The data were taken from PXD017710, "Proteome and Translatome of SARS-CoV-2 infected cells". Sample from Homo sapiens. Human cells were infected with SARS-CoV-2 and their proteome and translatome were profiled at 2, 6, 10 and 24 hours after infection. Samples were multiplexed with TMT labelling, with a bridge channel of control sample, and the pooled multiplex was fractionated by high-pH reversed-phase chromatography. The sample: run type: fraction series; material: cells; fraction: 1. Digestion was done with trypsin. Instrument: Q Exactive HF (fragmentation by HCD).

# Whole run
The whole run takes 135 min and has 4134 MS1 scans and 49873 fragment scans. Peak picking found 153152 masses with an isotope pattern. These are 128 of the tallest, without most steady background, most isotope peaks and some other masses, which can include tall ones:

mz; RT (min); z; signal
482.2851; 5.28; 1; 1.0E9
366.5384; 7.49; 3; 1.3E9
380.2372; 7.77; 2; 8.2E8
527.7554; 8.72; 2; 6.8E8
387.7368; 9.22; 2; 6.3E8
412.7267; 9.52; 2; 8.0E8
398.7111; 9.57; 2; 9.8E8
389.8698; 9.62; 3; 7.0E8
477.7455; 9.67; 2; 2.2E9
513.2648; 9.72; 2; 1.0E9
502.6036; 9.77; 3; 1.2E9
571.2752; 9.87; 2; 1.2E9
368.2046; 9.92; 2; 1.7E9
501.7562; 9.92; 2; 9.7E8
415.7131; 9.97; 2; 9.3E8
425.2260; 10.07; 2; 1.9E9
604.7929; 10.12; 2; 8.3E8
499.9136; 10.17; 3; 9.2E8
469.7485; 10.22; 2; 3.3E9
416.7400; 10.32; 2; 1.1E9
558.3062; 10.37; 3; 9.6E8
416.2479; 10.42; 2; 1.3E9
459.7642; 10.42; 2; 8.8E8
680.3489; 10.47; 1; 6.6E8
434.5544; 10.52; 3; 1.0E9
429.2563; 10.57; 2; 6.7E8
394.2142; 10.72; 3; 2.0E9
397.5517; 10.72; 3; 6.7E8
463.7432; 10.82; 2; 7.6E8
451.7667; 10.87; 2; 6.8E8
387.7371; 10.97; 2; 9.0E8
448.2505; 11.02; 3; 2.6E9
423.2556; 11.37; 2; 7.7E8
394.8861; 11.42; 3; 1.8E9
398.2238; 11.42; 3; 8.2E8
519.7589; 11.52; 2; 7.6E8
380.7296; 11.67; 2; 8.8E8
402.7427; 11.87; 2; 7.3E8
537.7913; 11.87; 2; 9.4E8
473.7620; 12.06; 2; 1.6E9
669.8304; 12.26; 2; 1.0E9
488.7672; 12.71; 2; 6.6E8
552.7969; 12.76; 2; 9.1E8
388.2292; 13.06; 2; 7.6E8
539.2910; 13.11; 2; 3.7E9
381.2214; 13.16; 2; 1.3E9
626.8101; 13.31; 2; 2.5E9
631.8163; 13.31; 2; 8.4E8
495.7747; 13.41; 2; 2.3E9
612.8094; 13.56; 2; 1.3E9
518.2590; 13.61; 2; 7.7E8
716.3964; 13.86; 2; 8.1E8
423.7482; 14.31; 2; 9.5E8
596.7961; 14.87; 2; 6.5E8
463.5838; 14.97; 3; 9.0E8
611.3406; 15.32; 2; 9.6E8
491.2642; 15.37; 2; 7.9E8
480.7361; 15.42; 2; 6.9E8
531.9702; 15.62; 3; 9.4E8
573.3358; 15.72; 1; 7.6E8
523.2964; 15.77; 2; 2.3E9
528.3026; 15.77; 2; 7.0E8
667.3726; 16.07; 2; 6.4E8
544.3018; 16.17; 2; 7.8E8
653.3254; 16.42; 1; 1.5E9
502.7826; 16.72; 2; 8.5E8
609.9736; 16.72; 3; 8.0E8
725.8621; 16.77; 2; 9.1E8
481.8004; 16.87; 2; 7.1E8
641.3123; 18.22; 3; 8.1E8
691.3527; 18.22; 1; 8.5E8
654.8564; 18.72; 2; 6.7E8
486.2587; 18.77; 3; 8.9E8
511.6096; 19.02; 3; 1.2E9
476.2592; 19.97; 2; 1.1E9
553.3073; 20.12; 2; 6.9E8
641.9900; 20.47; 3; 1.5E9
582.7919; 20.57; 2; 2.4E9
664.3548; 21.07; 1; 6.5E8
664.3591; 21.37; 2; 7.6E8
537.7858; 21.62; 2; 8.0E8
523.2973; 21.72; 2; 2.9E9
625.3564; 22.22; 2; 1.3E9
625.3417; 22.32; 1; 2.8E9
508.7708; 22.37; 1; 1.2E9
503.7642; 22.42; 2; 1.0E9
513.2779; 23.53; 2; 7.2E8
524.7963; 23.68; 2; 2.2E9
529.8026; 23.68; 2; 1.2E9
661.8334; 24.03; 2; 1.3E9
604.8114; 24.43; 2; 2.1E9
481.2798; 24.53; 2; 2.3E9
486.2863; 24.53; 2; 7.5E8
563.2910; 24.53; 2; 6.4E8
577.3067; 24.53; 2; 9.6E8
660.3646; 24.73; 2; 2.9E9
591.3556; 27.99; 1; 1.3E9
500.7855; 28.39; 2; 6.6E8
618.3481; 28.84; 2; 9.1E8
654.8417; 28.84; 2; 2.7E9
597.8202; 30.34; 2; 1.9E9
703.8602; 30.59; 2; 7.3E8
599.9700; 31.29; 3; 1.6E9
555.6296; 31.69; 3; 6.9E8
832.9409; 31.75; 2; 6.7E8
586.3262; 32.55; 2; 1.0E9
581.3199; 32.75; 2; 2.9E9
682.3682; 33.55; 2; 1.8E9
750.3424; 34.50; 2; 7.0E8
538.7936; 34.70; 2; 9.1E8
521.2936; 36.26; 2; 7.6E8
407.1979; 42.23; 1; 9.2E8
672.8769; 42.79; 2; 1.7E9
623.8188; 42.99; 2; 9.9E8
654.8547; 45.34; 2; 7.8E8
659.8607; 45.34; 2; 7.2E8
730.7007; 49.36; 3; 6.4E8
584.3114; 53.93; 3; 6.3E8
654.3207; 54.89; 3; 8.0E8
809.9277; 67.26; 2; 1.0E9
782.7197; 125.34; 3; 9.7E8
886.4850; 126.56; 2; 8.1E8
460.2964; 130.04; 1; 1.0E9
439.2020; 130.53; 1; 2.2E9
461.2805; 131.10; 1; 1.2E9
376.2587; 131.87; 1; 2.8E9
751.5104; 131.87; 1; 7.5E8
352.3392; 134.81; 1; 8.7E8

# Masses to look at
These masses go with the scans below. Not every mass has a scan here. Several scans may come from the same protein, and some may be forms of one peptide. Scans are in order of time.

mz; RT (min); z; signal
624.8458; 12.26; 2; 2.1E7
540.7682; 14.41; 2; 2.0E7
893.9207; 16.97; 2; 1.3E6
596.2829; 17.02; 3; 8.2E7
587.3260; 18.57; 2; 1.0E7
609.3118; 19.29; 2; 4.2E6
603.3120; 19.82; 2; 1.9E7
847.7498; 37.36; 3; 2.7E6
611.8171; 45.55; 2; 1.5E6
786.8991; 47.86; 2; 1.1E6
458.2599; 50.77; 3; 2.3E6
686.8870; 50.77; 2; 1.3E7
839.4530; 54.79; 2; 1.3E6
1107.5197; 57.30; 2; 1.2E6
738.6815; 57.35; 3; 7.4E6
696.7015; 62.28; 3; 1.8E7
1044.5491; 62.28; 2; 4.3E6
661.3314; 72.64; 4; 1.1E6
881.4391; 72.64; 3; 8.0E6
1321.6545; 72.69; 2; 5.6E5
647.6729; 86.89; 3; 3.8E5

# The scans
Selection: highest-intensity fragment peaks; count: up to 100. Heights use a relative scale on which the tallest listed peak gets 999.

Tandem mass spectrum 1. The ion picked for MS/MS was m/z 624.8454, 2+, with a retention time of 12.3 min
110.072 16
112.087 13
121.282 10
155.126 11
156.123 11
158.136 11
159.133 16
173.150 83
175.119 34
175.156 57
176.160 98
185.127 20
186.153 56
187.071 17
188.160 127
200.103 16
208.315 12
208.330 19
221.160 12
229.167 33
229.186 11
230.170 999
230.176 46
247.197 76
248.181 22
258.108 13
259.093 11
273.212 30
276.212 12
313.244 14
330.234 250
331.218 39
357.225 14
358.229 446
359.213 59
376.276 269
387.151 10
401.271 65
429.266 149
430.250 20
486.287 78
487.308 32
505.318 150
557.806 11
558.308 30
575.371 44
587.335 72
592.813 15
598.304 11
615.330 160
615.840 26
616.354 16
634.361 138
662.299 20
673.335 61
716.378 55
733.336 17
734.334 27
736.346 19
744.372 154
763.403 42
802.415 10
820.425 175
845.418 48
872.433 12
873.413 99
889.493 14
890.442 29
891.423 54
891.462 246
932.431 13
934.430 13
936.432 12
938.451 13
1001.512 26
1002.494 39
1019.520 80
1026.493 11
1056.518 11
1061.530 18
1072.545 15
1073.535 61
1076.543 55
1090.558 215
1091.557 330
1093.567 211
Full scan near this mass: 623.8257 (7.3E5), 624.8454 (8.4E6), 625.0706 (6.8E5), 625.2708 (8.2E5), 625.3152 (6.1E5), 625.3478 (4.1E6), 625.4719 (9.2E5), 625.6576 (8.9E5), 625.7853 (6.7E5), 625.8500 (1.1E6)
Annotated peaks: 187.071 -> GE internal, 230.170 -> cleaved tag, 258.108 -> AGE internal, 259.093 -> EE internal, 330.234 -> a1, 358.229 -> b1, 376.276 -> y1, 387.151 -> AGEE internal, 401.271 -> a2, 429.266 -> b2, 486.287 -> b3, 487.308 -> y2-H2O, 505.318 -> y2, 587.335 -> a4, 598.304 -> b4-NH3, 615.330 -> b4, 615.840 -> p-H2O(2+), 616.354 -> y3-H2O, 634.361 -> y3, 716.378 -> a5, 744.372 -> b5, 763.403 -> y4, 802.415 -> y5-H2O, 820.425 -> y5, 845.418 -> a6, 873.413 -> b6, 891.462 -> y6
Top candidate: [TMT6plex]-QAGEEEK[TMT6plex]
Certainty: confident, 99%
Protein: ATP-binding cassette sub-family F member 1 (ABCF1, Q8NE71)

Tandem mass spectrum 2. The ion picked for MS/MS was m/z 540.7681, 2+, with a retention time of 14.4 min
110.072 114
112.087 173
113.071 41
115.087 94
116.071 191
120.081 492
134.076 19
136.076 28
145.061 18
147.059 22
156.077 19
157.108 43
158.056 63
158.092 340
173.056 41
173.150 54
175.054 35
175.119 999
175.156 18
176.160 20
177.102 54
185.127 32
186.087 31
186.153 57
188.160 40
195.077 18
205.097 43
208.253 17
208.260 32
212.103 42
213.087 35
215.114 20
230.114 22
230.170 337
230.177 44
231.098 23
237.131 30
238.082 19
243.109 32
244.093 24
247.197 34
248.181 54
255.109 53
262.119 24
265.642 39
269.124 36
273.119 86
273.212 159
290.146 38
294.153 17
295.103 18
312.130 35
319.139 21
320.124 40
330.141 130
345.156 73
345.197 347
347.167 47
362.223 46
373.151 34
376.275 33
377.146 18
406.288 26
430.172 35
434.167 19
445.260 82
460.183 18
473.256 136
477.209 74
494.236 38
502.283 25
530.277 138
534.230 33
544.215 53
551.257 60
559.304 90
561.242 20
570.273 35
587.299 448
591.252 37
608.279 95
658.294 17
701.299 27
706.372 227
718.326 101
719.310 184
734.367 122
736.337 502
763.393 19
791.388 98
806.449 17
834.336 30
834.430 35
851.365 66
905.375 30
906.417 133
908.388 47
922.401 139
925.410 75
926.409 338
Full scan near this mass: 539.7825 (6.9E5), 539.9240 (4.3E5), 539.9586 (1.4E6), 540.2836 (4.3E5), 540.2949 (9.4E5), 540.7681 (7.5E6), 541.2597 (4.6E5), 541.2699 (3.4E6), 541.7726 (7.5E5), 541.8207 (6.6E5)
Annotated peaks: 112.087 -> immonium R-NH3, 120.081 -> immonium F, 145.061 -> GD-CO internal, 157.108 -> y1-H2O, 158.092 -> y1-NH3, 173.056 -> GD internal, 175.119 -> y1, 177.102 -> GF-CO internal, 186.087 -> QG internal, 205.097 -> GF internal, 230.170 -> cleaved tag, 243.109 -> QGG internal, 262.119 -> GGF internal, 273.119 -> y2-NH3, 290.146 -> y2, 319.139 -> GGFG internal, 320.124 -> FGD internal, 330.141 -> y3-NH3, 345.197 -> b1, 347.167 -> y3, 377.146 -> GFGD internal, 445.260 -> a2, 473.256 -> b2, 477.209 -> y4-NH3, 494.236 -> y4, 502.283 -> a3, 530.277 -> b3, 534.230 -> y5-NH3, 551.257 -> y5, 559.304 -> a4, 570.273 -> b4-NH3, 587.299 -> b4, 591.252 -> y6-NH3, 608.279 -> y6, 706.372 -> a5, 718.326 -> y7-H2O, 719.310 -> y7-NH3, 734.367 -> b5, 736.337 -> y7, 763.393 -> a6, 791.388 -> b6, 906.417 -> b7
Top candidate: [TMT6plex]-DQGGFGDR
Certainty: confident, 99%
Protein: Far upstream element-binding protein 2 (KHSRP, Q92945)

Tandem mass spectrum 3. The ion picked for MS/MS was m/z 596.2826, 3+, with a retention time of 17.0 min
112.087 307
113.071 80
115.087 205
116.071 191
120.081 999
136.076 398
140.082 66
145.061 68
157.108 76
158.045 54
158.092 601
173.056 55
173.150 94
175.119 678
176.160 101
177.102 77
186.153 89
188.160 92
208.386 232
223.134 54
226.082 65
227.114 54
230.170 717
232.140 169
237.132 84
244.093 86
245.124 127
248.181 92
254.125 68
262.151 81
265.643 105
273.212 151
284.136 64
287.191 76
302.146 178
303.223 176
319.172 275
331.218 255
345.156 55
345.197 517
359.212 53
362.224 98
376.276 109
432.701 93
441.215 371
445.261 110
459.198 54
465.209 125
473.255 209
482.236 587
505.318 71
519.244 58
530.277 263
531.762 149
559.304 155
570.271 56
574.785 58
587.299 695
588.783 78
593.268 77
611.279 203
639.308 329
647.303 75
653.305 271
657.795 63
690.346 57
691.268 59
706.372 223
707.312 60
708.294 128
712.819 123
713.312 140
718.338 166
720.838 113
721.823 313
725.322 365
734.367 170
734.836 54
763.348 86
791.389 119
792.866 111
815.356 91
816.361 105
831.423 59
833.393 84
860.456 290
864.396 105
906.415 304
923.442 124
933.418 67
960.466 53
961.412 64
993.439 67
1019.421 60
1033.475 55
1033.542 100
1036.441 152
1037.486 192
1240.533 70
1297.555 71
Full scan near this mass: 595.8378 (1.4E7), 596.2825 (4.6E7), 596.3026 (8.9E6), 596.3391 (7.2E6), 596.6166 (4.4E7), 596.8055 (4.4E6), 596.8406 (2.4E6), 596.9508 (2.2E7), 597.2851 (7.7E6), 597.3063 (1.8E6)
Relative to scan 2, the neutral mass is about 706.30 Da heavier. The peaks in common include that scan's b1, b2, b3, b4, b5, b6, b7 and y1.
Annotated peaks: 112.087 -> immonium R-NH3, 120.081 -> immonium F, 136.076 -> immonium Y, 145.061 -> GS internal, 157.108 -> y1-H2O, 158.092 -> y1-NH3, 173.056 -> GD internal, 175.119 -> y1, 226.082 -> NE-H2O internal, 230.170 -> cleaved tag, 244.093 -> NE internal, 245.124 -> y2-NH3, 262.151 -> y2, 302.146 -> y3-NH3, 319.172 -> y3, 345.197 -> b1, 432.701 -> y7-NH3(2+), 441.215 -> y7(2+), 445.261 -> a2, 465.209 -> y4-NH3, 473.255 -> b2, 482.236 -> y4, 530.277 -> b3, 531.762 -> b8(2+), 559.304 -> a4, 570.271 -> b4-NH3, 587.299 -> b4, 588.783 -> b9(2+), 593.268 -> y5-H2O, 611.279 -> y5, 653.305 -> b10(2+), 657.795 -> y12(2+), 706.372 -> a5, 707.312 -> y6-H2O, 708.294 -> y6-NH3, 712.819 -> y13-H2O(2+), 713.312 -> y13-NH3(2+), 721.823 -> y13(2+), 725.322 -> y6, 734.367 -> b5, 734.836 -> b11(2+), 763.348 -> b12(2+), 791.389 -> b6, 864.396 -> y7-NH3, 906.415 -> b7, 1036.441 -> y9-NH3, 1240.533 -> y11-NH3, 1297.555 -> y12-NH3
Top candidate: [TMT6plex]-DQGGFGDRNEYGSR
Certainty: confident, 99%
Protein: Far upstream element-binding protein 2 (KHSRP, Q92945)

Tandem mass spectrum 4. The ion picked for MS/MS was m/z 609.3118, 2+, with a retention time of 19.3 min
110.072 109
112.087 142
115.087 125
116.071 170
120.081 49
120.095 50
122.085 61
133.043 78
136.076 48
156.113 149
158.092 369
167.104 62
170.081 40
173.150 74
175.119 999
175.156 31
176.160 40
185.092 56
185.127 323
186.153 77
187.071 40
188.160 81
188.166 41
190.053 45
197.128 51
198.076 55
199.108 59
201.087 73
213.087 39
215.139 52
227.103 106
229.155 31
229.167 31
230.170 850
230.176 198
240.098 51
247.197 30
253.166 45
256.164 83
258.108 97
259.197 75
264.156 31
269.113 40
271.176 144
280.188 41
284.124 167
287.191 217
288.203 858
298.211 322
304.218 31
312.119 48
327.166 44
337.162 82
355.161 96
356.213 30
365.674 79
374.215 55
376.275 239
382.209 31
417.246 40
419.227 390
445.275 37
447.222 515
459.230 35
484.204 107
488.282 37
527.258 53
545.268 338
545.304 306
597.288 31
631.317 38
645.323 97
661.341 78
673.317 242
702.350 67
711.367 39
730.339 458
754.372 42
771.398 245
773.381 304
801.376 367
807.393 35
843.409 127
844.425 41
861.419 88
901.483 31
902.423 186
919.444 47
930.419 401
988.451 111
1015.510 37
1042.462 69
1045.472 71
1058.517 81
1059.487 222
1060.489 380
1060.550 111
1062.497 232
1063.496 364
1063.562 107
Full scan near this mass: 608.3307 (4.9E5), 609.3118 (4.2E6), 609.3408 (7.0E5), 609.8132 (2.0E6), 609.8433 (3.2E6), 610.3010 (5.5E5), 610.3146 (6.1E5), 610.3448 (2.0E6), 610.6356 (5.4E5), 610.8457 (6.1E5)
Annotated peaks: 112.087 -> immonium R-NH3, 133.043 -> immonium C(cam), 158.092 -> y1-NH3, 175.119 -> y1, 230.170 -> cleaved tag, 240.098 -> EGA-H2O internal, 258.108 -> EGA internal, 259.197 -> a1, 271.176 -> y2-NH3, 284.124 -> PEG internal, 287.191 -> b1, 288.203 -> y2, 355.161 -> PEGA internal, 417.246 -> y3, 419.227 -> a2, 447.222 -> b2, 484.204 -> PEGAE internal, 488.282 -> y4, 545.304 -> y5, 597.288 -> PEGAEL internal, 645.323 -> a4, 673.317 -> b4, 730.339 -> b5, 754.372 -> y7-NH3, 771.398 -> y7, 773.381 -> a6, 801.376 -> b6, 902.423 -> a7, 930.419 -> b7
Top candidate: [TMT6plex]-GC[Carbamidomethyl]PEGAELR
Certainty: confident, 99%
Protein: Prenylcysteine oxidase 1 (PCYOX1, Q9UHG3)

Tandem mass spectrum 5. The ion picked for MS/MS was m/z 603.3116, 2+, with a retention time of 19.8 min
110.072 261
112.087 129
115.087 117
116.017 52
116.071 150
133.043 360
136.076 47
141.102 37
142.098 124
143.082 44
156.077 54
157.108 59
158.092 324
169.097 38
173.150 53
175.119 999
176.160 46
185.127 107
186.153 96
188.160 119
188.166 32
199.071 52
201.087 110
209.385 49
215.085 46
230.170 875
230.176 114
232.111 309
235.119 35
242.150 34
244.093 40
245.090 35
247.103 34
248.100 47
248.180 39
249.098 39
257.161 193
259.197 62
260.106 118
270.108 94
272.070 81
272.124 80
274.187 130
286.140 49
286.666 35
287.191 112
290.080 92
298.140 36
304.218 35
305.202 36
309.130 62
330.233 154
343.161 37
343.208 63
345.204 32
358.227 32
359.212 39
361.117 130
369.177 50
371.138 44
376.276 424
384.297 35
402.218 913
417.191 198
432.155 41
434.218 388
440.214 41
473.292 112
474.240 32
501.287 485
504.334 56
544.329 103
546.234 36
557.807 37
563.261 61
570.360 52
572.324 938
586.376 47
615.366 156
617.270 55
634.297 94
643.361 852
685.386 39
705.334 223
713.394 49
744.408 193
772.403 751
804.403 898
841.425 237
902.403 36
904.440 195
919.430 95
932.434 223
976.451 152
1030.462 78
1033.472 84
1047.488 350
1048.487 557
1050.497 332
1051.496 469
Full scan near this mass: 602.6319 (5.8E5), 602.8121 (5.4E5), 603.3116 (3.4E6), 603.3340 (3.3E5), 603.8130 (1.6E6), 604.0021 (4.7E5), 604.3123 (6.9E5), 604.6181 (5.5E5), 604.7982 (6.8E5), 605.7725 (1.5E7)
Annotated peaks: 112.087 -> immonium R-NH3, 115.087 -> AA-CO internal, 133.043 -> immonium C(cam), 143.082 -> AA internal, 157.108 -> y1-H2O, 158.092 -> y1-NH3, 175.119 -> y1, 201.087 -> AE internal, 230.170 -> cleaved tag, 232.111 -> C[Carbamidomethyl]V-CO internal, 242.150 -> VAA internal, 257.161 -> y2-NH3, 259.197 -> a1, 260.106 -> C[Carbamidomethyl]V internal, 272.070 -> EC[Carbamidomethyl]-H2O internal, 272.124 -> AAE internal, 274.187 -> y2, 286.140 -> DVA internal, 287.191 -> b1, 290.080 -> EC[Carbamidomethyl] internal, 361.117 -> AEC[Carbamidomethyl] internal, 402.218 -> b2, 417.191 -> y3-NH3, 432.155 -> AAEC[Carbamidomethyl] internal, 434.218 -> y3, 473.292 -> a3, 501.287 -> b3, 544.329 -> a4, 546.234 -> y4-NH3, 563.261 -> y4, 572.324 -> b4, 615.366 -> a5, 617.270 -> y5-NH3, 634.297 -> y5, 643.361 -> b5, 705.334 -> y6, 744.408 -> a6, 772.403 -> b6, 804.403 -> y7, 902.403 -> y8-NH3, 904.440 -> a7, 919.430 -> y8, 932.434 -> b7
Top candidate: [TMT6plex]-GDVAAEC[Carbamidomethyl]VR
Certainty: confident, 99%
Protein: Catechol O-methyltransferase domain-containing protein 1 (COMTD1, Q86VU5)

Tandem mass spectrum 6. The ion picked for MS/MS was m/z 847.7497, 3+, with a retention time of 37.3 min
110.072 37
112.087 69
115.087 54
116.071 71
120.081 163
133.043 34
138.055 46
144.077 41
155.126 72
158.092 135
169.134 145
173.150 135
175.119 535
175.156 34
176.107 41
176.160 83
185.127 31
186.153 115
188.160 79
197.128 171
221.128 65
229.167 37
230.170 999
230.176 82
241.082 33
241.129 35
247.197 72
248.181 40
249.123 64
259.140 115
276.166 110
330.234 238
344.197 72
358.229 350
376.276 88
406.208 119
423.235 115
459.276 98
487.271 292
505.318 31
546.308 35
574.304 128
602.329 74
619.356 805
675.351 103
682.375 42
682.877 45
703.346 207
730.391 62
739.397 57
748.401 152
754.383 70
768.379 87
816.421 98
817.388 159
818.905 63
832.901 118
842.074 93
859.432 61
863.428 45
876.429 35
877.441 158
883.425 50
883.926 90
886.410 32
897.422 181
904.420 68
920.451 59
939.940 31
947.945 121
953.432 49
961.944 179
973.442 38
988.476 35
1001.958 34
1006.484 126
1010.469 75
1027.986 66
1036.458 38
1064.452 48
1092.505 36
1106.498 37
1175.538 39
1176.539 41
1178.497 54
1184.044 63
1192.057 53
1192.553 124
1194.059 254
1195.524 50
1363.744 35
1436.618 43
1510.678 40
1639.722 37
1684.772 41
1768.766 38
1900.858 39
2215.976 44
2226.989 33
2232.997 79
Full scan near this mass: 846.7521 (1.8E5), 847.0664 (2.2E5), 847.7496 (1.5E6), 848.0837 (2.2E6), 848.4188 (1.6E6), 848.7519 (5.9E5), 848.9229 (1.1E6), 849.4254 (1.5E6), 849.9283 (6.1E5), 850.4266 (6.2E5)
Annotated peaks: 112.087 -> immonium R-NH3, 120.081 -> immonium F, 133.043 -> immonium C(cam), 158.092 -> y1-NH3, 169.134 -> PV-CO internal, 175.119 -> y1, 197.128 -> PV internal, 221.128 -> FT-CO internal, 230.170 -> cleaved tag, 249.123 -> FT internal, 259.140 -> y2-NH3, 276.166 -> y2, 330.234 -> a1, 344.197 -> PVF internal, 358.229 -> b1, 406.208 -> y3-NH3, 423.235 -> y3, 459.276 -> a2, 487.271 -> b2, 546.308 -> a3, 574.304 -> b3, 602.329 -> y5-NH3, 619.356 -> y5, 675.351 -> a4, 682.375 -> y9(2+), 682.877 -> y9(2+) iso1, 703.346 -> b4, 730.391 -> y6-H2O, 739.397 -> y10(2+), 748.401 -> y6, 768.379 -> b9(2+), 817.388 -> b5, 832.901 -> b10(2+), 842.074 -> p-NH3(3+), 859.432 -> y7-H2O, 876.429 -> a6, 877.441 -> y7, 886.410 -> b6-H2O, 897.422 -> b11(2+), 904.420 -> b6, 953.432 -> b12-NH3(2+), 961.944 -> b12(2+), 988.476 -> y8-H2O, 1001.958 -> b13-NH3(2+), 1006.484 -> y8, 1010.469 -> b13(2+), 1027.986 -> y15(2+), 1036.458 -> a7, 1064.452 -> b7, 1092.505 -> y16(2+), 1175.538 -> b16-NH3(2+), 1178.497 -> b8, 1363.744 -> y9
Top candidate: [TMT6plex]-QESENSC[Carbamidomethyl]NK[TMT6plex]EEEPVFTR
Certainty: confident, 99%
Protein: Protein PRRC2C (PRRC2C, Q9Y520)

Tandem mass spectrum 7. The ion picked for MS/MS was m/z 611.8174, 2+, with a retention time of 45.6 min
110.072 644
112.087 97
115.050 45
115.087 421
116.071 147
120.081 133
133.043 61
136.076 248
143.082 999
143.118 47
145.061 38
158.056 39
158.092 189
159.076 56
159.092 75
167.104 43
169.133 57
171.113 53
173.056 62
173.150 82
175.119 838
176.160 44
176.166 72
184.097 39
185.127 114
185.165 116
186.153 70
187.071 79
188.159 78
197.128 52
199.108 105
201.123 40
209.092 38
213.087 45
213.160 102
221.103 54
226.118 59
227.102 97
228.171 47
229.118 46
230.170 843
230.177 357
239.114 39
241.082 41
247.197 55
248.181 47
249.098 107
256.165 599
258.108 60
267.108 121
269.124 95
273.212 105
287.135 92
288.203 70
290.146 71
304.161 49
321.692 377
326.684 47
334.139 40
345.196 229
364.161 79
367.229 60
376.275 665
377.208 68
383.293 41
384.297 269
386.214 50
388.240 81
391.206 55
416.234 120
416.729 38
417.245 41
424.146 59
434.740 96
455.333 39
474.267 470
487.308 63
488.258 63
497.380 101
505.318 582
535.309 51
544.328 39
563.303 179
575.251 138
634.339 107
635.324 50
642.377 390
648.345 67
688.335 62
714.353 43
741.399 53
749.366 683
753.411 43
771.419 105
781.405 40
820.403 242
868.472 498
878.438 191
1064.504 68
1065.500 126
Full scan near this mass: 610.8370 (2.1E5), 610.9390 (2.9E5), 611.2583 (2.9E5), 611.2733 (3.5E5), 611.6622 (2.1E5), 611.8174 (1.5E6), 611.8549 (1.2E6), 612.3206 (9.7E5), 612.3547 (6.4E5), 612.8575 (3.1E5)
Annotated peaks: 112.087 -> immonium R-NH3, 120.081 -> immonium F, 158.092 -> y1-NH3, 175.119 -> y1, 230.170 -> cleaved tag, 258.108 -> ADA internal, 287.135 -> y2-NH3, 304.161 -> y2, 334.139 -> FAD internal, 345.196 -> b1, 388.240 -> a2, 416.234 -> b2, 474.267 -> y4, 535.309 -> a3, 563.303 -> b3, 634.339 -> b4, 749.366 -> b5, 820.403 -> b6, 878.438 -> y8
Top candidate: [TMT6plex]-DAFADAVQ[Deamidated]R
Certainty: confident, 99%
Protein: Far upstream element-binding protein 2 (KHSRP, Q92945)

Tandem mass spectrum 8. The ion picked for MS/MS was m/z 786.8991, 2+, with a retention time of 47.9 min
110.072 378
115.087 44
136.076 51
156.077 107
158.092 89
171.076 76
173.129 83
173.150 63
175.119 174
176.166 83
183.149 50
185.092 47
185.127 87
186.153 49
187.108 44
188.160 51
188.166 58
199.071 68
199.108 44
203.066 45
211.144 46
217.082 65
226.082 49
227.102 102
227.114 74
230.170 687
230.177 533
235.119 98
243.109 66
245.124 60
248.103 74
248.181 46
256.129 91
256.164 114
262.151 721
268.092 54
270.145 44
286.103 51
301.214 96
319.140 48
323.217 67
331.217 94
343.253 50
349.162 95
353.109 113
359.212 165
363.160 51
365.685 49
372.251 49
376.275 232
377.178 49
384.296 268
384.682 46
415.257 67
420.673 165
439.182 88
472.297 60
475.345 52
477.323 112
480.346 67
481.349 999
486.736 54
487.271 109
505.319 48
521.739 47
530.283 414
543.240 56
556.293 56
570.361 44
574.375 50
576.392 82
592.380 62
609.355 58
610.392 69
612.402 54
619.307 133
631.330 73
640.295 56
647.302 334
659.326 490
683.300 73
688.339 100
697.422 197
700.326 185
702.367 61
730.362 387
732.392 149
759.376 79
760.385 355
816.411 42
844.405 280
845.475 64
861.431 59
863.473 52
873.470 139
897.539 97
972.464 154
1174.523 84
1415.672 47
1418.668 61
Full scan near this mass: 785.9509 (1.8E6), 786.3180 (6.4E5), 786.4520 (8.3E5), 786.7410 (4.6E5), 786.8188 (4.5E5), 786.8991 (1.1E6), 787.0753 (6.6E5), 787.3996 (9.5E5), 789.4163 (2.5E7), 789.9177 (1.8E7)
Annotated peaks: 158.092 -> y1-NH3, 175.119 -> y1, 230.170 -> cleaved tag, 245.124 -> y2-NH3, 262.151 -> y2, 331.217 -> a1, 359.212 -> b1, 377.178 -> y3, 439.182 -> PPED internal, 487.271 -> b2, 619.307 -> a3, 647.302 -> b3, 683.300 -> y6-NH3, 700.326 -> y6, 732.392 -> a4, 760.385 -> b4, 845.475 -> a5, 873.470 -> b5
Top candidate: [TMT6plex]-EQC[Carbamidomethyl]LLPPEDSR
Certainty: confident, 99%
Protein: Catechol O-methyltransferase domain-containing protein 1 (COMTD1, Q86VU5)

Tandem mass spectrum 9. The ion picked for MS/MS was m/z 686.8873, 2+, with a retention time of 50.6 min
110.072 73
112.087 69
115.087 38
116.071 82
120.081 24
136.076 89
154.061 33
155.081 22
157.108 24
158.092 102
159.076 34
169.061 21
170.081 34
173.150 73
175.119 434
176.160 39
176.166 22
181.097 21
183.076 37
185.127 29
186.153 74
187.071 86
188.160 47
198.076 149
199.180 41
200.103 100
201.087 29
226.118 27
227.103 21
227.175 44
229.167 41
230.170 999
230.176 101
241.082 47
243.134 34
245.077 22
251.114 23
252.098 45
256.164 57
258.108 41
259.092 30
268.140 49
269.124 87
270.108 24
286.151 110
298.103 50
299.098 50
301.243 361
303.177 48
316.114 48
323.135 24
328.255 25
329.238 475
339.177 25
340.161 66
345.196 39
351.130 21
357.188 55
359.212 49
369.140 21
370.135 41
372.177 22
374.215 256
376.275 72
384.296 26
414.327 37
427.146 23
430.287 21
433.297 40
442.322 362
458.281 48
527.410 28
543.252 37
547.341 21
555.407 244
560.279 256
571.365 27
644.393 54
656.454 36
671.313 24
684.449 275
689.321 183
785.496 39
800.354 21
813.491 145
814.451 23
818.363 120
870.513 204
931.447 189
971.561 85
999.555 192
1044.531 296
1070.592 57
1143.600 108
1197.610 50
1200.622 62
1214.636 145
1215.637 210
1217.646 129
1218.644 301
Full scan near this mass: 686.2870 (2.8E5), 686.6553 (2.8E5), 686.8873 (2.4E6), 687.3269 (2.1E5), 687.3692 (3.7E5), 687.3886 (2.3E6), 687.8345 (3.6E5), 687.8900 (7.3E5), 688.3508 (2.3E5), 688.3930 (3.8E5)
Annotated peaks: 112.087 -> immonium R-NH3, 157.108 -> y1-H2O, 158.092 -> y1-NH3, 159.076 -> EG-CO internal, 169.061 -> EG-H2O internal, 175.119 -> y1, 183.076 -> EA-H2O internal, 187.071 -> EG internal, 199.180 -> LL-CO internal, 200.103 -> AQ internal, 201.087 -> EA internal, 227.175 -> LL internal, 230.170 -> cleaved tag, 241.082 -> EE-H2O internal, 243.134 -> LE internal, 258.108 -> GEA internal, 259.092 -> EE internal, 286.151 -> y2-NH3, 298.103 -> EEG-H2O internal, 301.243 -> a1, 303.177 -> y2, 316.114 -> EEG internal, 329.238 -> b1, 357.188 -> y3-NH3, 372.177 -> LEE internal, 374.215 -> y3, 414.327 -> a2, 442.322 -> b2, 527.410 -> a3, 543.252 -> y5-NH3, 555.407 -> b3, 560.279 -> y5, 656.454 -> a4, 671.313 -> y6-H2O, 684.449 -> b4, 689.321 -> y6, 785.496 -> a5, 800.354 -> y7-H2O, 813.491 -> b5, 818.363 -> y7, 870.513 -> b6, 931.447 -> y8, 971.561 -> a7, 999.555 -> b7, 1044.531 -> y9, 1070.592 -> b8
Top candidate: [TMT6plex]-VLLEEGEAQR
Certainty: confident, 99%
Protein: Ubiquitin-like protein 4A (UBL4A, P11441)

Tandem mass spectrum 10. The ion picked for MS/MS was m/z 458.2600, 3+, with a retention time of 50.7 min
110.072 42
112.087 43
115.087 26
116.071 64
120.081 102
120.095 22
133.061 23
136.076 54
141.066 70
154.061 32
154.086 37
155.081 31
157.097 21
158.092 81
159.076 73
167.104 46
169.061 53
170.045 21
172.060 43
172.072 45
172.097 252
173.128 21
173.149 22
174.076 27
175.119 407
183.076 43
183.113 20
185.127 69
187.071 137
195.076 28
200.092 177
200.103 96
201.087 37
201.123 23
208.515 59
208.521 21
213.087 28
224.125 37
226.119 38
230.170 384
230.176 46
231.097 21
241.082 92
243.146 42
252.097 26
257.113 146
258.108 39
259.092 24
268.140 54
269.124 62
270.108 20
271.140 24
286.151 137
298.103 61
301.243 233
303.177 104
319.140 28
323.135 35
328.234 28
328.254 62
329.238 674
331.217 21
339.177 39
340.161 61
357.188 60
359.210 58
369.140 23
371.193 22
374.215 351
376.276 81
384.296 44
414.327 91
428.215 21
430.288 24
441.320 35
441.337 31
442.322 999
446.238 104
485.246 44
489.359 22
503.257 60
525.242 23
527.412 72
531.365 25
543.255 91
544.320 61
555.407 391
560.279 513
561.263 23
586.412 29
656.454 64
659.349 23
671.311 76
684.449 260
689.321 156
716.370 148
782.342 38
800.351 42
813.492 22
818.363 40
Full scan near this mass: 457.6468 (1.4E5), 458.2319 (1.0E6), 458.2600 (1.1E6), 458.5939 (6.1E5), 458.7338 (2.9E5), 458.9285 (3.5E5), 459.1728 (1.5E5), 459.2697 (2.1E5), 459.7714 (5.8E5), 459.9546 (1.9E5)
Same neutral mass as scan 9, in a different charge state and at about the same time. The peaks in common include that scan's b4, b5, y1, y2, y3, y5, y6 and y7.
Annotated peaks: 112.087 -> immonium R-NH3, 158.092 -> y1-NH3, 159.076 -> EG-CO internal, 169.061 -> EG-H2O internal, 175.119 -> y1, 183.076 -> EA-H2O internal, 187.071 -> EG internal, 200.103 -> AQ internal, 201.087 -> EA internal, 230.170 -> cleaved tag, 231.097 -> EE-CO internal, 241.082 -> EE-H2O internal, 258.108 -> GEA internal, 259.092 -> EE internal, 286.151 -> y2-NH3, 301.243 -> a1, 303.177 -> y2, 329.238 -> b1, 357.188 -> y3-NH3, 374.215 -> y3, 414.327 -> a2, 442.322 -> b2, 485.246 -> y4-H2O, 503.257 -> y4, 527.412 -> a3, 543.255 -> y5-NH3, 555.407 -> b3, 560.279 -> y5, 656.454 -> a4, 671.311 -> y6-H2O, 684.449 -> b4, 689.321 -> y6, 800.351 -> y7-H2O, 813.492 -> b5, 818.363 -> y7
Top candidate: [TMT6plex]-VLLEEGEAQR
Certainty: confident, 99%
Protein: Ubiquitin-like protein 4A (UBL4A, P11441)

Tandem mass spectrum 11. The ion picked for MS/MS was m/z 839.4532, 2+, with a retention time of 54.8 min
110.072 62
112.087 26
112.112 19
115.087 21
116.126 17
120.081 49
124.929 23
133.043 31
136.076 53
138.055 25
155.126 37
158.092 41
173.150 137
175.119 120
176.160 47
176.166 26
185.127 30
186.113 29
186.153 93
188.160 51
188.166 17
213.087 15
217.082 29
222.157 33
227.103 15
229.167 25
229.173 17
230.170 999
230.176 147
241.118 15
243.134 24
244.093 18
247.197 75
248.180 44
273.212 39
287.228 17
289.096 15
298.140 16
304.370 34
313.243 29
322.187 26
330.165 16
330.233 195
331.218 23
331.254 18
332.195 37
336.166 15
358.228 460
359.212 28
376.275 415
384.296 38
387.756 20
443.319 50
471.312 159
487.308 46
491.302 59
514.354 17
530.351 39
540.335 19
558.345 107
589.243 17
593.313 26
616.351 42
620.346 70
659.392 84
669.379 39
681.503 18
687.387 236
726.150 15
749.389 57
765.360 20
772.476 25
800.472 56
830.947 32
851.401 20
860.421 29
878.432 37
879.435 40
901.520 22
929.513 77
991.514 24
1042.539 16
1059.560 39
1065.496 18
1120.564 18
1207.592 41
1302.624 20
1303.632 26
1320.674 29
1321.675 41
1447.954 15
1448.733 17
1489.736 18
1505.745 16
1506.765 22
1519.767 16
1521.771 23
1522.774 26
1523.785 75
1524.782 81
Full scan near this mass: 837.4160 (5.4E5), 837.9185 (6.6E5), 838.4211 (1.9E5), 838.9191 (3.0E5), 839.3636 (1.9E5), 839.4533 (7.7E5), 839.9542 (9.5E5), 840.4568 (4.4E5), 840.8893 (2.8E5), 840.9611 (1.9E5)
Annotated peaks: 230.170 -> cleaved tag, 330.165 -> LSE internal, 330.233 -> a1, 358.228 -> b1, 376.275 -> y1, 443.319 -> a2, 471.312 -> b2, 491.302 -> y2, 530.351 -> a3, 540.335 -> b3-H2O, 558.345 -> b3, 620.346 -> y3, 659.392 -> a4, 669.379 -> b4-H2O, 687.387 -> b4, 749.389 -> y4, 772.476 -> a5, 800.472 -> b5, 860.421 -> y5-H2O, 878.432 -> y5, 879.435 -> y5 iso1, 901.520 -> a6, 929.513 -> b6, 991.514 -> y6, 1120.564 -> y7, 1207.592 -> y8, 1302.624 -> b9, 1303.632 -> b9 iso1, 1320.674 -> y9, 1321.675 -> y9 iso1
Top candidate: [TMT6plex]-QLSEIEEEDK[TMT6plex]
Certainty: confident, 99%
Protein: Nesprin-2 (SYNE2, Q8WXH0)

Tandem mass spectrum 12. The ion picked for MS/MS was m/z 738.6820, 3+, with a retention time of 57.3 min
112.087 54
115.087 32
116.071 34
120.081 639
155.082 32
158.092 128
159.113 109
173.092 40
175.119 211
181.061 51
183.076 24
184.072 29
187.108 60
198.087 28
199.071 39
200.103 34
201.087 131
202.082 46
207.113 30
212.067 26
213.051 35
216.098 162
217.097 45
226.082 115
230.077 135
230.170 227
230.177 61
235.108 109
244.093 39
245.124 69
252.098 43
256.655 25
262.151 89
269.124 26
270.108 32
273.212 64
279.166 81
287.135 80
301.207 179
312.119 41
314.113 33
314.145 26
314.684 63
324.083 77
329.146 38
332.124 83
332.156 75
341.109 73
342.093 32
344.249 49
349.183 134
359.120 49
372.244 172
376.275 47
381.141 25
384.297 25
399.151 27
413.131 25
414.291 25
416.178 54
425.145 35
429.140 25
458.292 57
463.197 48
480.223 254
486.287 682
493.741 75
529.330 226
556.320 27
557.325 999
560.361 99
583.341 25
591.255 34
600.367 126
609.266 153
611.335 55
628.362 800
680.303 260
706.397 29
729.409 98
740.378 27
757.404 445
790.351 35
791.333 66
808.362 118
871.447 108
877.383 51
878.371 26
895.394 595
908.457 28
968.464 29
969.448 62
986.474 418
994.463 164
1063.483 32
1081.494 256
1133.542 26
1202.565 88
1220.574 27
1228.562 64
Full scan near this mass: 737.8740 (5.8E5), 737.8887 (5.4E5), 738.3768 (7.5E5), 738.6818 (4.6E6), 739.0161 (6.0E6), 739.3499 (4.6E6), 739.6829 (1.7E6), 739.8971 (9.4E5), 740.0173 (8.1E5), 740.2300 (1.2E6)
Annotated peaks: 112.087 -> immonium R-NH3, 120.081 -> immonium F, 158.092 -> y1-NH3, 159.113 -> SV-CO internal, 173.092 -> AE-CO internal, 175.119 -> y1, 183.076 -> AE-H2O internal, 187.108 -> SV internal, 198.087 -> SQ-H2O internal, 200.103 -> QA internal, 201.087 -> AE internal, 202.082 -> ND-CO internal, 207.113 -> FS-CO internal, 216.098 -> SQ internal, 217.097 -> FS-H2O internal, 226.082 -> EN-H2O internal, 230.077 -> ND internal, 230.170 -> cleaved tag, 235.108 -> FS internal, 244.093 -> EN internal, 245.124 -> y2-NH3, 262.151 -> y2, 269.124 -> SQA-H2O internal, 273.212 -> a1, 287.135 -> SQA internal, 301.207 -> b1, 329.146 -> QAE internal, 332.156 -> y3-NH3, 341.109 -> END-H2O internal, 344.249 -> a2, 349.183 -> y3, 359.120 -> END internal, 372.244 -> b2, 416.178 -> SQAE internal, 458.292 -> a3, 463.197 -> y4-NH3, 480.223 -> y4, 486.287 -> b3, 529.330 -> a4, 557.325 -> b4, 591.255 -> y5-H2O, 600.367 -> a5, 609.266 -> y5, 611.335 -> b5-NH3, 628.362 -> b5, 680.303 -> y6, 729.409 -> a6, 740.378 -> b6-NH3, 757.404 -> b6, 790.351 -> y7-H2O, 791.333 -> y7-NH3, 808.362 -> y7, 871.447 -> b7, 877.383 -> y8-H2O, 878.371 -> y8-NH3, 895.394 -> y8, 968.464 -> b8-H2O, 969.448 -> b8-NH3, 986.474 -> b8, 994.463 -> y9, 1063.483 -> y10-H2O, 1081.494 -> y10, 1133.542 -> b9, 1202.565 -> b10-H2O, 1220.574 -> b10, 1228.562 -> y11
Top candidate: [TMT6plex]-AANAAENDFSVSQAEMSSR
Certainty: confident, 99%
Protein: ATP-binding cassette sub-family F member 1 (ABCF1, Q8NE71)

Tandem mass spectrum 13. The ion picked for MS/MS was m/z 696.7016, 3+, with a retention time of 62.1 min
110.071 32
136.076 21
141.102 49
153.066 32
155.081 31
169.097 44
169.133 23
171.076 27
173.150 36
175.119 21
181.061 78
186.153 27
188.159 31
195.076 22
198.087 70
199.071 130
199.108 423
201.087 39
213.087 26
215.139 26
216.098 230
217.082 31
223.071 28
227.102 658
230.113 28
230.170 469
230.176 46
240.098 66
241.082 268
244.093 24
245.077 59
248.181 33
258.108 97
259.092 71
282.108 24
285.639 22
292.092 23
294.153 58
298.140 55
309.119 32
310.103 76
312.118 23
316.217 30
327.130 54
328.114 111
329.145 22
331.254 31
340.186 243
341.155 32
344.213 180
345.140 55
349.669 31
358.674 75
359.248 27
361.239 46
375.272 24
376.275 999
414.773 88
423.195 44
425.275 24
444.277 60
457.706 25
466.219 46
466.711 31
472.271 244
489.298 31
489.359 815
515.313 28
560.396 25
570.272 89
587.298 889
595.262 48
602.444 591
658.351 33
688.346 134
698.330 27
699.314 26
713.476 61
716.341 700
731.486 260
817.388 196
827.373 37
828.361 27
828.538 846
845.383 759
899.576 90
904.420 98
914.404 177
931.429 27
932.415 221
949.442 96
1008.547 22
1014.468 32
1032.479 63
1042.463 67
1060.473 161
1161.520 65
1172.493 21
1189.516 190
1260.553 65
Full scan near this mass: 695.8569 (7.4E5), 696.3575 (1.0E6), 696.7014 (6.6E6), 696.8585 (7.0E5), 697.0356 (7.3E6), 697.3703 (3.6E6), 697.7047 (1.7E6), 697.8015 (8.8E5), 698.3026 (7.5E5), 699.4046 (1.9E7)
Annotated peaks: 141.102 -> AP-CO internal, 169.097 -> AP internal, 198.087 -> SQ-H2O internal, 199.071 -> ES-H2O internal, 199.108 -> PE-CO internal, 201.087 -> EA internal, 216.098 -> SQ internal, 217.082 -> ES internal, 227.102 -> PE internal, 230.113 -> QE-CO internal, 230.170 -> cleaved tag, 240.098 -> QE-H2O internal, 241.082 -> EE-H2O internal, 244.093 -> QD internal, 245.077 -> DE internal, 258.108 -> QE internal, 259.092 -> EE internal, 298.140 -> EAP internal, 316.217 -> a1, 327.130 -> ESQ-H2O internal, 329.145 -> QEA internal, 340.186 -> PEL internal, 344.213 -> b1, 345.140 -> ESQ internal, 359.248 -> y1-NH3, 376.275 -> y1, 414.773 -> y5(2+), 444.277 -> a2, 472.271 -> b2, 489.359 -> y2, 570.272 -> b3-NH3, 587.298 -> b3, 602.444 -> y3, 688.346 -> a4, 698.330 -> b4-H2O, 699.314 -> b4-NH3, 713.476 -> y4-H2O, 716.341 -> b4, 731.486 -> y4, 817.388 -> a5, 827.373 -> b5-H2O, 828.361 -> b5-NH3, 828.538 -> y5, 845.383 -> b5, 899.576 -> y6, 904.420 -> a6, 914.404 -> b6-H2O, 932.415 -> b6, 1032.479 -> a7, 1042.463 -> b7-H2O, 1060.473 -> b7, 1161.520 -> a8, 1172.493 -> b8-NH3, 1189.516 -> b8, 1260.553 -> b9
Top candidate: [TMT6plex]-NQDEESQEAPELLK[TMT6plex]
Certainty: confident, 99%
Protein: ATP-binding cassette sub-family F member 1 (ABCF1, Q8NE71)

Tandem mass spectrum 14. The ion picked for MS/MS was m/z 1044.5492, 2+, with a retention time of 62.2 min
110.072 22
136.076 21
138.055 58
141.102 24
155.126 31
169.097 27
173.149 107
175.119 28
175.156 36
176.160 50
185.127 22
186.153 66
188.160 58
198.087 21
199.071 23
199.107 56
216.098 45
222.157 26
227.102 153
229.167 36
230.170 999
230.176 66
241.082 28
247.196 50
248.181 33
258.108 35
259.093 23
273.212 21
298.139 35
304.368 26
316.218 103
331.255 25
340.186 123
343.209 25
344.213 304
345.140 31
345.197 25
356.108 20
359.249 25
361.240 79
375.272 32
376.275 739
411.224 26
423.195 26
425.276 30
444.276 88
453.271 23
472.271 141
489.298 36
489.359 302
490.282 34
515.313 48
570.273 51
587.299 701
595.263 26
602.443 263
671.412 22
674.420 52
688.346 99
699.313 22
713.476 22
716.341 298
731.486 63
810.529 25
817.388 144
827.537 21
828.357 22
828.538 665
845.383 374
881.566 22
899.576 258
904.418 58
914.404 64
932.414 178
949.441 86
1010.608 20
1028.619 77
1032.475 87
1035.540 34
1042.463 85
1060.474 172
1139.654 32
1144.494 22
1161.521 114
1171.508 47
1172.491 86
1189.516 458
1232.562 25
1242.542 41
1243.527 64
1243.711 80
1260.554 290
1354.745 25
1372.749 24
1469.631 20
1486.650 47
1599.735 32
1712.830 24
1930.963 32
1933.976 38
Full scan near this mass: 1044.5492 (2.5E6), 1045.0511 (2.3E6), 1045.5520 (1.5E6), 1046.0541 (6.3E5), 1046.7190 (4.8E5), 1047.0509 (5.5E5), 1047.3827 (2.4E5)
The same neutral mass as scan 13, at another charge and at about the same time. The peaks in common include scan 13's b8, b9, y1, y2, y3, y4, y5 and y6.
Annotated peaks: 141.102 -> AP-CO internal, 169.097 -> AP internal, 198.087 -> SQ-H2O internal, 199.107 -> PE-CO internal, 216.098 -> SQ internal, 227.102 -> PE internal, 230.170 -> cleaved tag, 241.082 -> EE-H2O internal, 258.108 -> QE internal, 259.093 -> EE internal, 298.139 -> EAP internal, 316.218 -> a1, 340.186 -> PEL internal, 344.213 -> b1, 345.140 -> ESQ internal, 359.249 -> y1-NH3, 376.275 -> y1, 411.224 -> APEL internal, 444.276 -> a2, 453.271 -> PELL internal, 472.271 -> b2, 489.359 -> y2, 570.273 -> b3-NH3, 587.299 -> b3, 602.443 -> y3, 688.346 -> a4, 699.313 -> b4-NH3, 713.476 -> y4-H2O, 716.341 -> b4, 731.486 -> y4, 810.529 -> y5-H2O, 817.388 -> a5, 828.357 -> b5-NH3, 828.538 -> y5, 845.383 -> b5, 881.566 -> y6-H2O, 899.576 -> y6, 904.418 -> a6, 914.404 -> b6-H2O, 932.414 -> b6, 1010.608 -> y7-H2O, 1028.619 -> y7, 1032.475 -> a7, 1035.540 -> p-H2O(2+), 1042.463 -> b7-H2O, 1060.474 -> b7, 1139.654 -> y8-NH3, 1161.521 -> a8, 1171.508 -> b8-H2O, 1172.491 -> b8-NH3, 1189.516 -> b8, 1232.562 -> a9, 1242.542 -> b9-H2O, 1243.527 -> b9-NH3, 1243.711 -> y9, 1260.554 -> b9, 1354.745 -> y10-H2O, 1372.749 -> y10, 1469.631 -> b11-NH3, 1486.650 -> b11, 1599.735 -> b12, 1712.830 -> b13
Top candidate: [TMT6plex]-NQDEESQEAPELLK[TMT6plex]
Certainty: confident, 99%
Protein: ATP-binding cassette sub-family F member 1 (ABCF1, Q8NE71)

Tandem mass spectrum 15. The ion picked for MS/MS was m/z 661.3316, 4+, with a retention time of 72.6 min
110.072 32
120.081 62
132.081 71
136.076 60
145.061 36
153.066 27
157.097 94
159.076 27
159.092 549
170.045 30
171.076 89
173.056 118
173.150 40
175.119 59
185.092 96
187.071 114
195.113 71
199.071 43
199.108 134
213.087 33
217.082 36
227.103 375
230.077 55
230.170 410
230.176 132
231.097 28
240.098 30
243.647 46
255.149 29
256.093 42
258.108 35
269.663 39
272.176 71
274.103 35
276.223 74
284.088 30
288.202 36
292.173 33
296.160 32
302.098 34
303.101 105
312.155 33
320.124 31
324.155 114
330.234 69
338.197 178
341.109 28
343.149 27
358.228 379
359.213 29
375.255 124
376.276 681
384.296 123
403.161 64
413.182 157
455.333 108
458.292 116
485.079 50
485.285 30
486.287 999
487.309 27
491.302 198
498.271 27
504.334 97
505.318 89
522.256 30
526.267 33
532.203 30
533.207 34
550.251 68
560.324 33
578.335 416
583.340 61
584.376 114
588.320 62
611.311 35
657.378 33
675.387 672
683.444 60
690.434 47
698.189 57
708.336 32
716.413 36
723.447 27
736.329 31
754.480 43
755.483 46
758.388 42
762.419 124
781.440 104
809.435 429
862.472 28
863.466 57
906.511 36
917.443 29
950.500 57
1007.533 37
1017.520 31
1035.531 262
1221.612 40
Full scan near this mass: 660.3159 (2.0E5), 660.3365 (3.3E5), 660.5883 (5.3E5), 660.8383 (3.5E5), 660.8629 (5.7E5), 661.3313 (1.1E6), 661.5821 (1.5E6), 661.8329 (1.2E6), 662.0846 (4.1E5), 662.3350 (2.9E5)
Annotated peaks: 145.061 -> GD-CO internal, 157.097 -> SP-CO internal, 159.076 -> GE-CO internal, 159.092 -> immonium W, 173.056 -> GD internal, 185.092 -> SP internal, 187.071 -> GE internal, 195.113 -> PP internal, 199.071 -> ES-H2O internal, 199.108 -> PE-CO internal, 217.082 -> ES internal, 227.103 -> PE internal, 230.077 -> GDG internal, 230.170 -> cleaved tag, 256.093 -> GES-H2O internal, 274.103 -> GES internal, 284.088 -> DGE-H2O internal, 302.098 -> DGE internal, 324.155 -> PPE internal, 330.234 -> a1, 338.197 -> y4(2+), 358.228 -> b1, 376.276 -> y1, 413.182 -> PEW internal, 458.292 -> a2, 486.287 -> b2, 491.302 -> y2, 526.267 -> PEWI internal, 550.251 -> PPEPE internal, 560.324 -> y3-H2O, 578.335 -> y3, 583.340 -> b3, 657.378 -> y4-H2O, 675.387 -> y4, 736.329 -> PPEPEW internal, 762.419 -> y5, 781.440 -> a5, 809.435 -> b5, 863.466 -> y6, 917.443 -> y15(2+), 950.500 -> y7, 1007.533 -> a7, 1017.520 -> b7-H2O, 1035.531 -> b7, 1221.612 -> b8
Top candidate: [TMT6plex]-QQPPEPEWIGDGESTSPSDK[TMT6plex]
Certainty: confident, 99%
Protein: ATP-binding cassette sub-family F member 1 (ABCF1, Q8NE71)

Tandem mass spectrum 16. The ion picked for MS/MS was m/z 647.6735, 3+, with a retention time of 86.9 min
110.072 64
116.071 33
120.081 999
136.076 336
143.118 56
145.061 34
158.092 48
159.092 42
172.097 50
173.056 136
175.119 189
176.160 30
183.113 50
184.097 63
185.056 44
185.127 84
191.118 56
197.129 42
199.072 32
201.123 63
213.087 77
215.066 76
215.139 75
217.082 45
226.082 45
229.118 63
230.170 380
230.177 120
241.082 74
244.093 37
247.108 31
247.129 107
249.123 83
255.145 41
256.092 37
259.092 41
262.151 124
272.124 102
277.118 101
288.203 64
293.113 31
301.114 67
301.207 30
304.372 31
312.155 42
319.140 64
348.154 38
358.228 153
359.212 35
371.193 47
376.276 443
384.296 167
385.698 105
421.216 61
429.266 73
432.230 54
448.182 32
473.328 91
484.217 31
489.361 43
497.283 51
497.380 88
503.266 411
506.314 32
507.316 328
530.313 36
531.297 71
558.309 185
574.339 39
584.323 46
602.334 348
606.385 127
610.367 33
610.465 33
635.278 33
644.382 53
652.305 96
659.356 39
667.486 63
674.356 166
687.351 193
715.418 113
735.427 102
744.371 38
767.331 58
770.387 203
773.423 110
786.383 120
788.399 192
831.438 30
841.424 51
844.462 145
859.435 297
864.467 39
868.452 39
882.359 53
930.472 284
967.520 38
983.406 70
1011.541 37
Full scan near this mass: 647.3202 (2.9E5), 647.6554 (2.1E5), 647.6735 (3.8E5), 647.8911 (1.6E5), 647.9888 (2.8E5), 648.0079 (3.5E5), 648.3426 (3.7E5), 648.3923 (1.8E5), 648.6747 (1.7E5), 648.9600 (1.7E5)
Annotated peaks: 120.081 -> immonium F, 230.170 -> cleaved tag, 348.154 -> AFE internal, 358.228 -> b1, 359.212 -> y4-H2O(2+), 376.276 -> y1, 429.266 -> b2, 507.316 -> y2, 530.313 -> a3, 558.309 -> b3, 606.385 -> y3, 659.356 -> a4, 687.351 -> b4, 735.427 -> y4, 770.387 -> b5-H2O, 788.399 -> b5, 831.438 -> a6, 841.424 -> b6-H2O, 859.435 -> b6, 864.467 -> y5, 930.472 -> b7, 1011.541 -> y6
Top candidate: [TMT6plex]-QAEETAAFEEVMK[TMT6plex]
Certainty: confident, 99%
Protein: CREB-regulated transcription coactivator 1 (CRTC1, Q6UUV9)

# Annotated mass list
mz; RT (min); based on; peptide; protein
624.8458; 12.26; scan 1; [TMT6plex]-QAGEEEK[TMT6plex]; ABCF1
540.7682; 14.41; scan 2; [TMT6plex]-DQGGFGDR; KHSRP
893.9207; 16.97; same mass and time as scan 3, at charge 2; [TMT6plex]-DQGGFGDRNEYGSR; KHSRP
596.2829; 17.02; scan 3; [TMT6plex]-DQGGFGDRNEYGSR; KHSRP
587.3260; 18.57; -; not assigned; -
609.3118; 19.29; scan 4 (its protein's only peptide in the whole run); [TMT6plex]-GC[Carbamidomethyl]PEGAELR; PCYOX1 (rests on one peptide)
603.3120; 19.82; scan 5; [TMT6plex]-GDVAAEC[Carbamidomethyl]VR; COMTD1
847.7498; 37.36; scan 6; [TMT6plex]-QESENSC[Carbamidomethyl]NK[TMT6plex]EEEPVFTR; PRRC2C
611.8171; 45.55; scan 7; [TMT6plex]-DAFADAVQ[Deamidated]R; KHSRP
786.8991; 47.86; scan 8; [TMT6plex]-EQC[Carbamidomethyl]LLPPEDSR; COMTD1
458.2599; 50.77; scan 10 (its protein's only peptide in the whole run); [TMT6plex]-VLLEEGEAQR; UBL4A (rests on one peptide)
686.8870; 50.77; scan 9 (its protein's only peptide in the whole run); [TMT6plex]-VLLEEGEAQR; UBL4A (rests on one peptide)
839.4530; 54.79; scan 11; [TMT6plex]-QLSEIEEEDK[TMT6plex]; SYNE2
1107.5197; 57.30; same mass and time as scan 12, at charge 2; [TMT6plex]-AANAAENDFSVSQAEMSSR; ABCF1
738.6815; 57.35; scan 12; [TMT6plex]-AANAAENDFSVSQAEMSSR; ABCF1
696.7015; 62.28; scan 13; [TMT6plex]-NQDEESQEAPELLK[TMT6plex]; ABCF1
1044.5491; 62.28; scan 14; [TMT6plex]-NQDEESQEAPELLK[TMT6plex]; ABCF1
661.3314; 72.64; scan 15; [TMT6plex]-QQPPEPEWIGDGESTSPSDK[TMT6plex]; ABCF1
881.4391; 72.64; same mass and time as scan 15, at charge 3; [TMT6plex]-QQPPEPEWIGDGESTSPSDK[TMT6plex]; ABCF1
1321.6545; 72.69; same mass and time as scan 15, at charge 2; [TMT6plex]-QQPPEPEWIGDGESTSPSDK[TMT6plex]; ABCF1
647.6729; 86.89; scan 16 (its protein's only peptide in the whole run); [TMT6plex]-QAEETAAFEEVMK[TMT6plex]; CRTC1 (rests on one peptide)

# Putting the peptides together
- Scans 1, 12, 13, 14 and 15: 4 peptides of ATP-binding cassette sub-family F member 1 (ABCF1, Q8NE71). These scans cover residues 7-26, 51-57, 276-294 and 590-603 of its 845 residues.
- Scans 2, 3 and 7: 3 peptides of Far upstream element-binding protein 2 (KHSRP, Q92945). These scans cover residues 72-80 and 307-320 of its 711 residues.
- Scans 5 and 8: 2 peptides of Catechol O-methyltransferase domain-containing protein 1 (COMTD1, Q86VU5). These scans cover residues 43-53 and 225-233 of its 262 residues.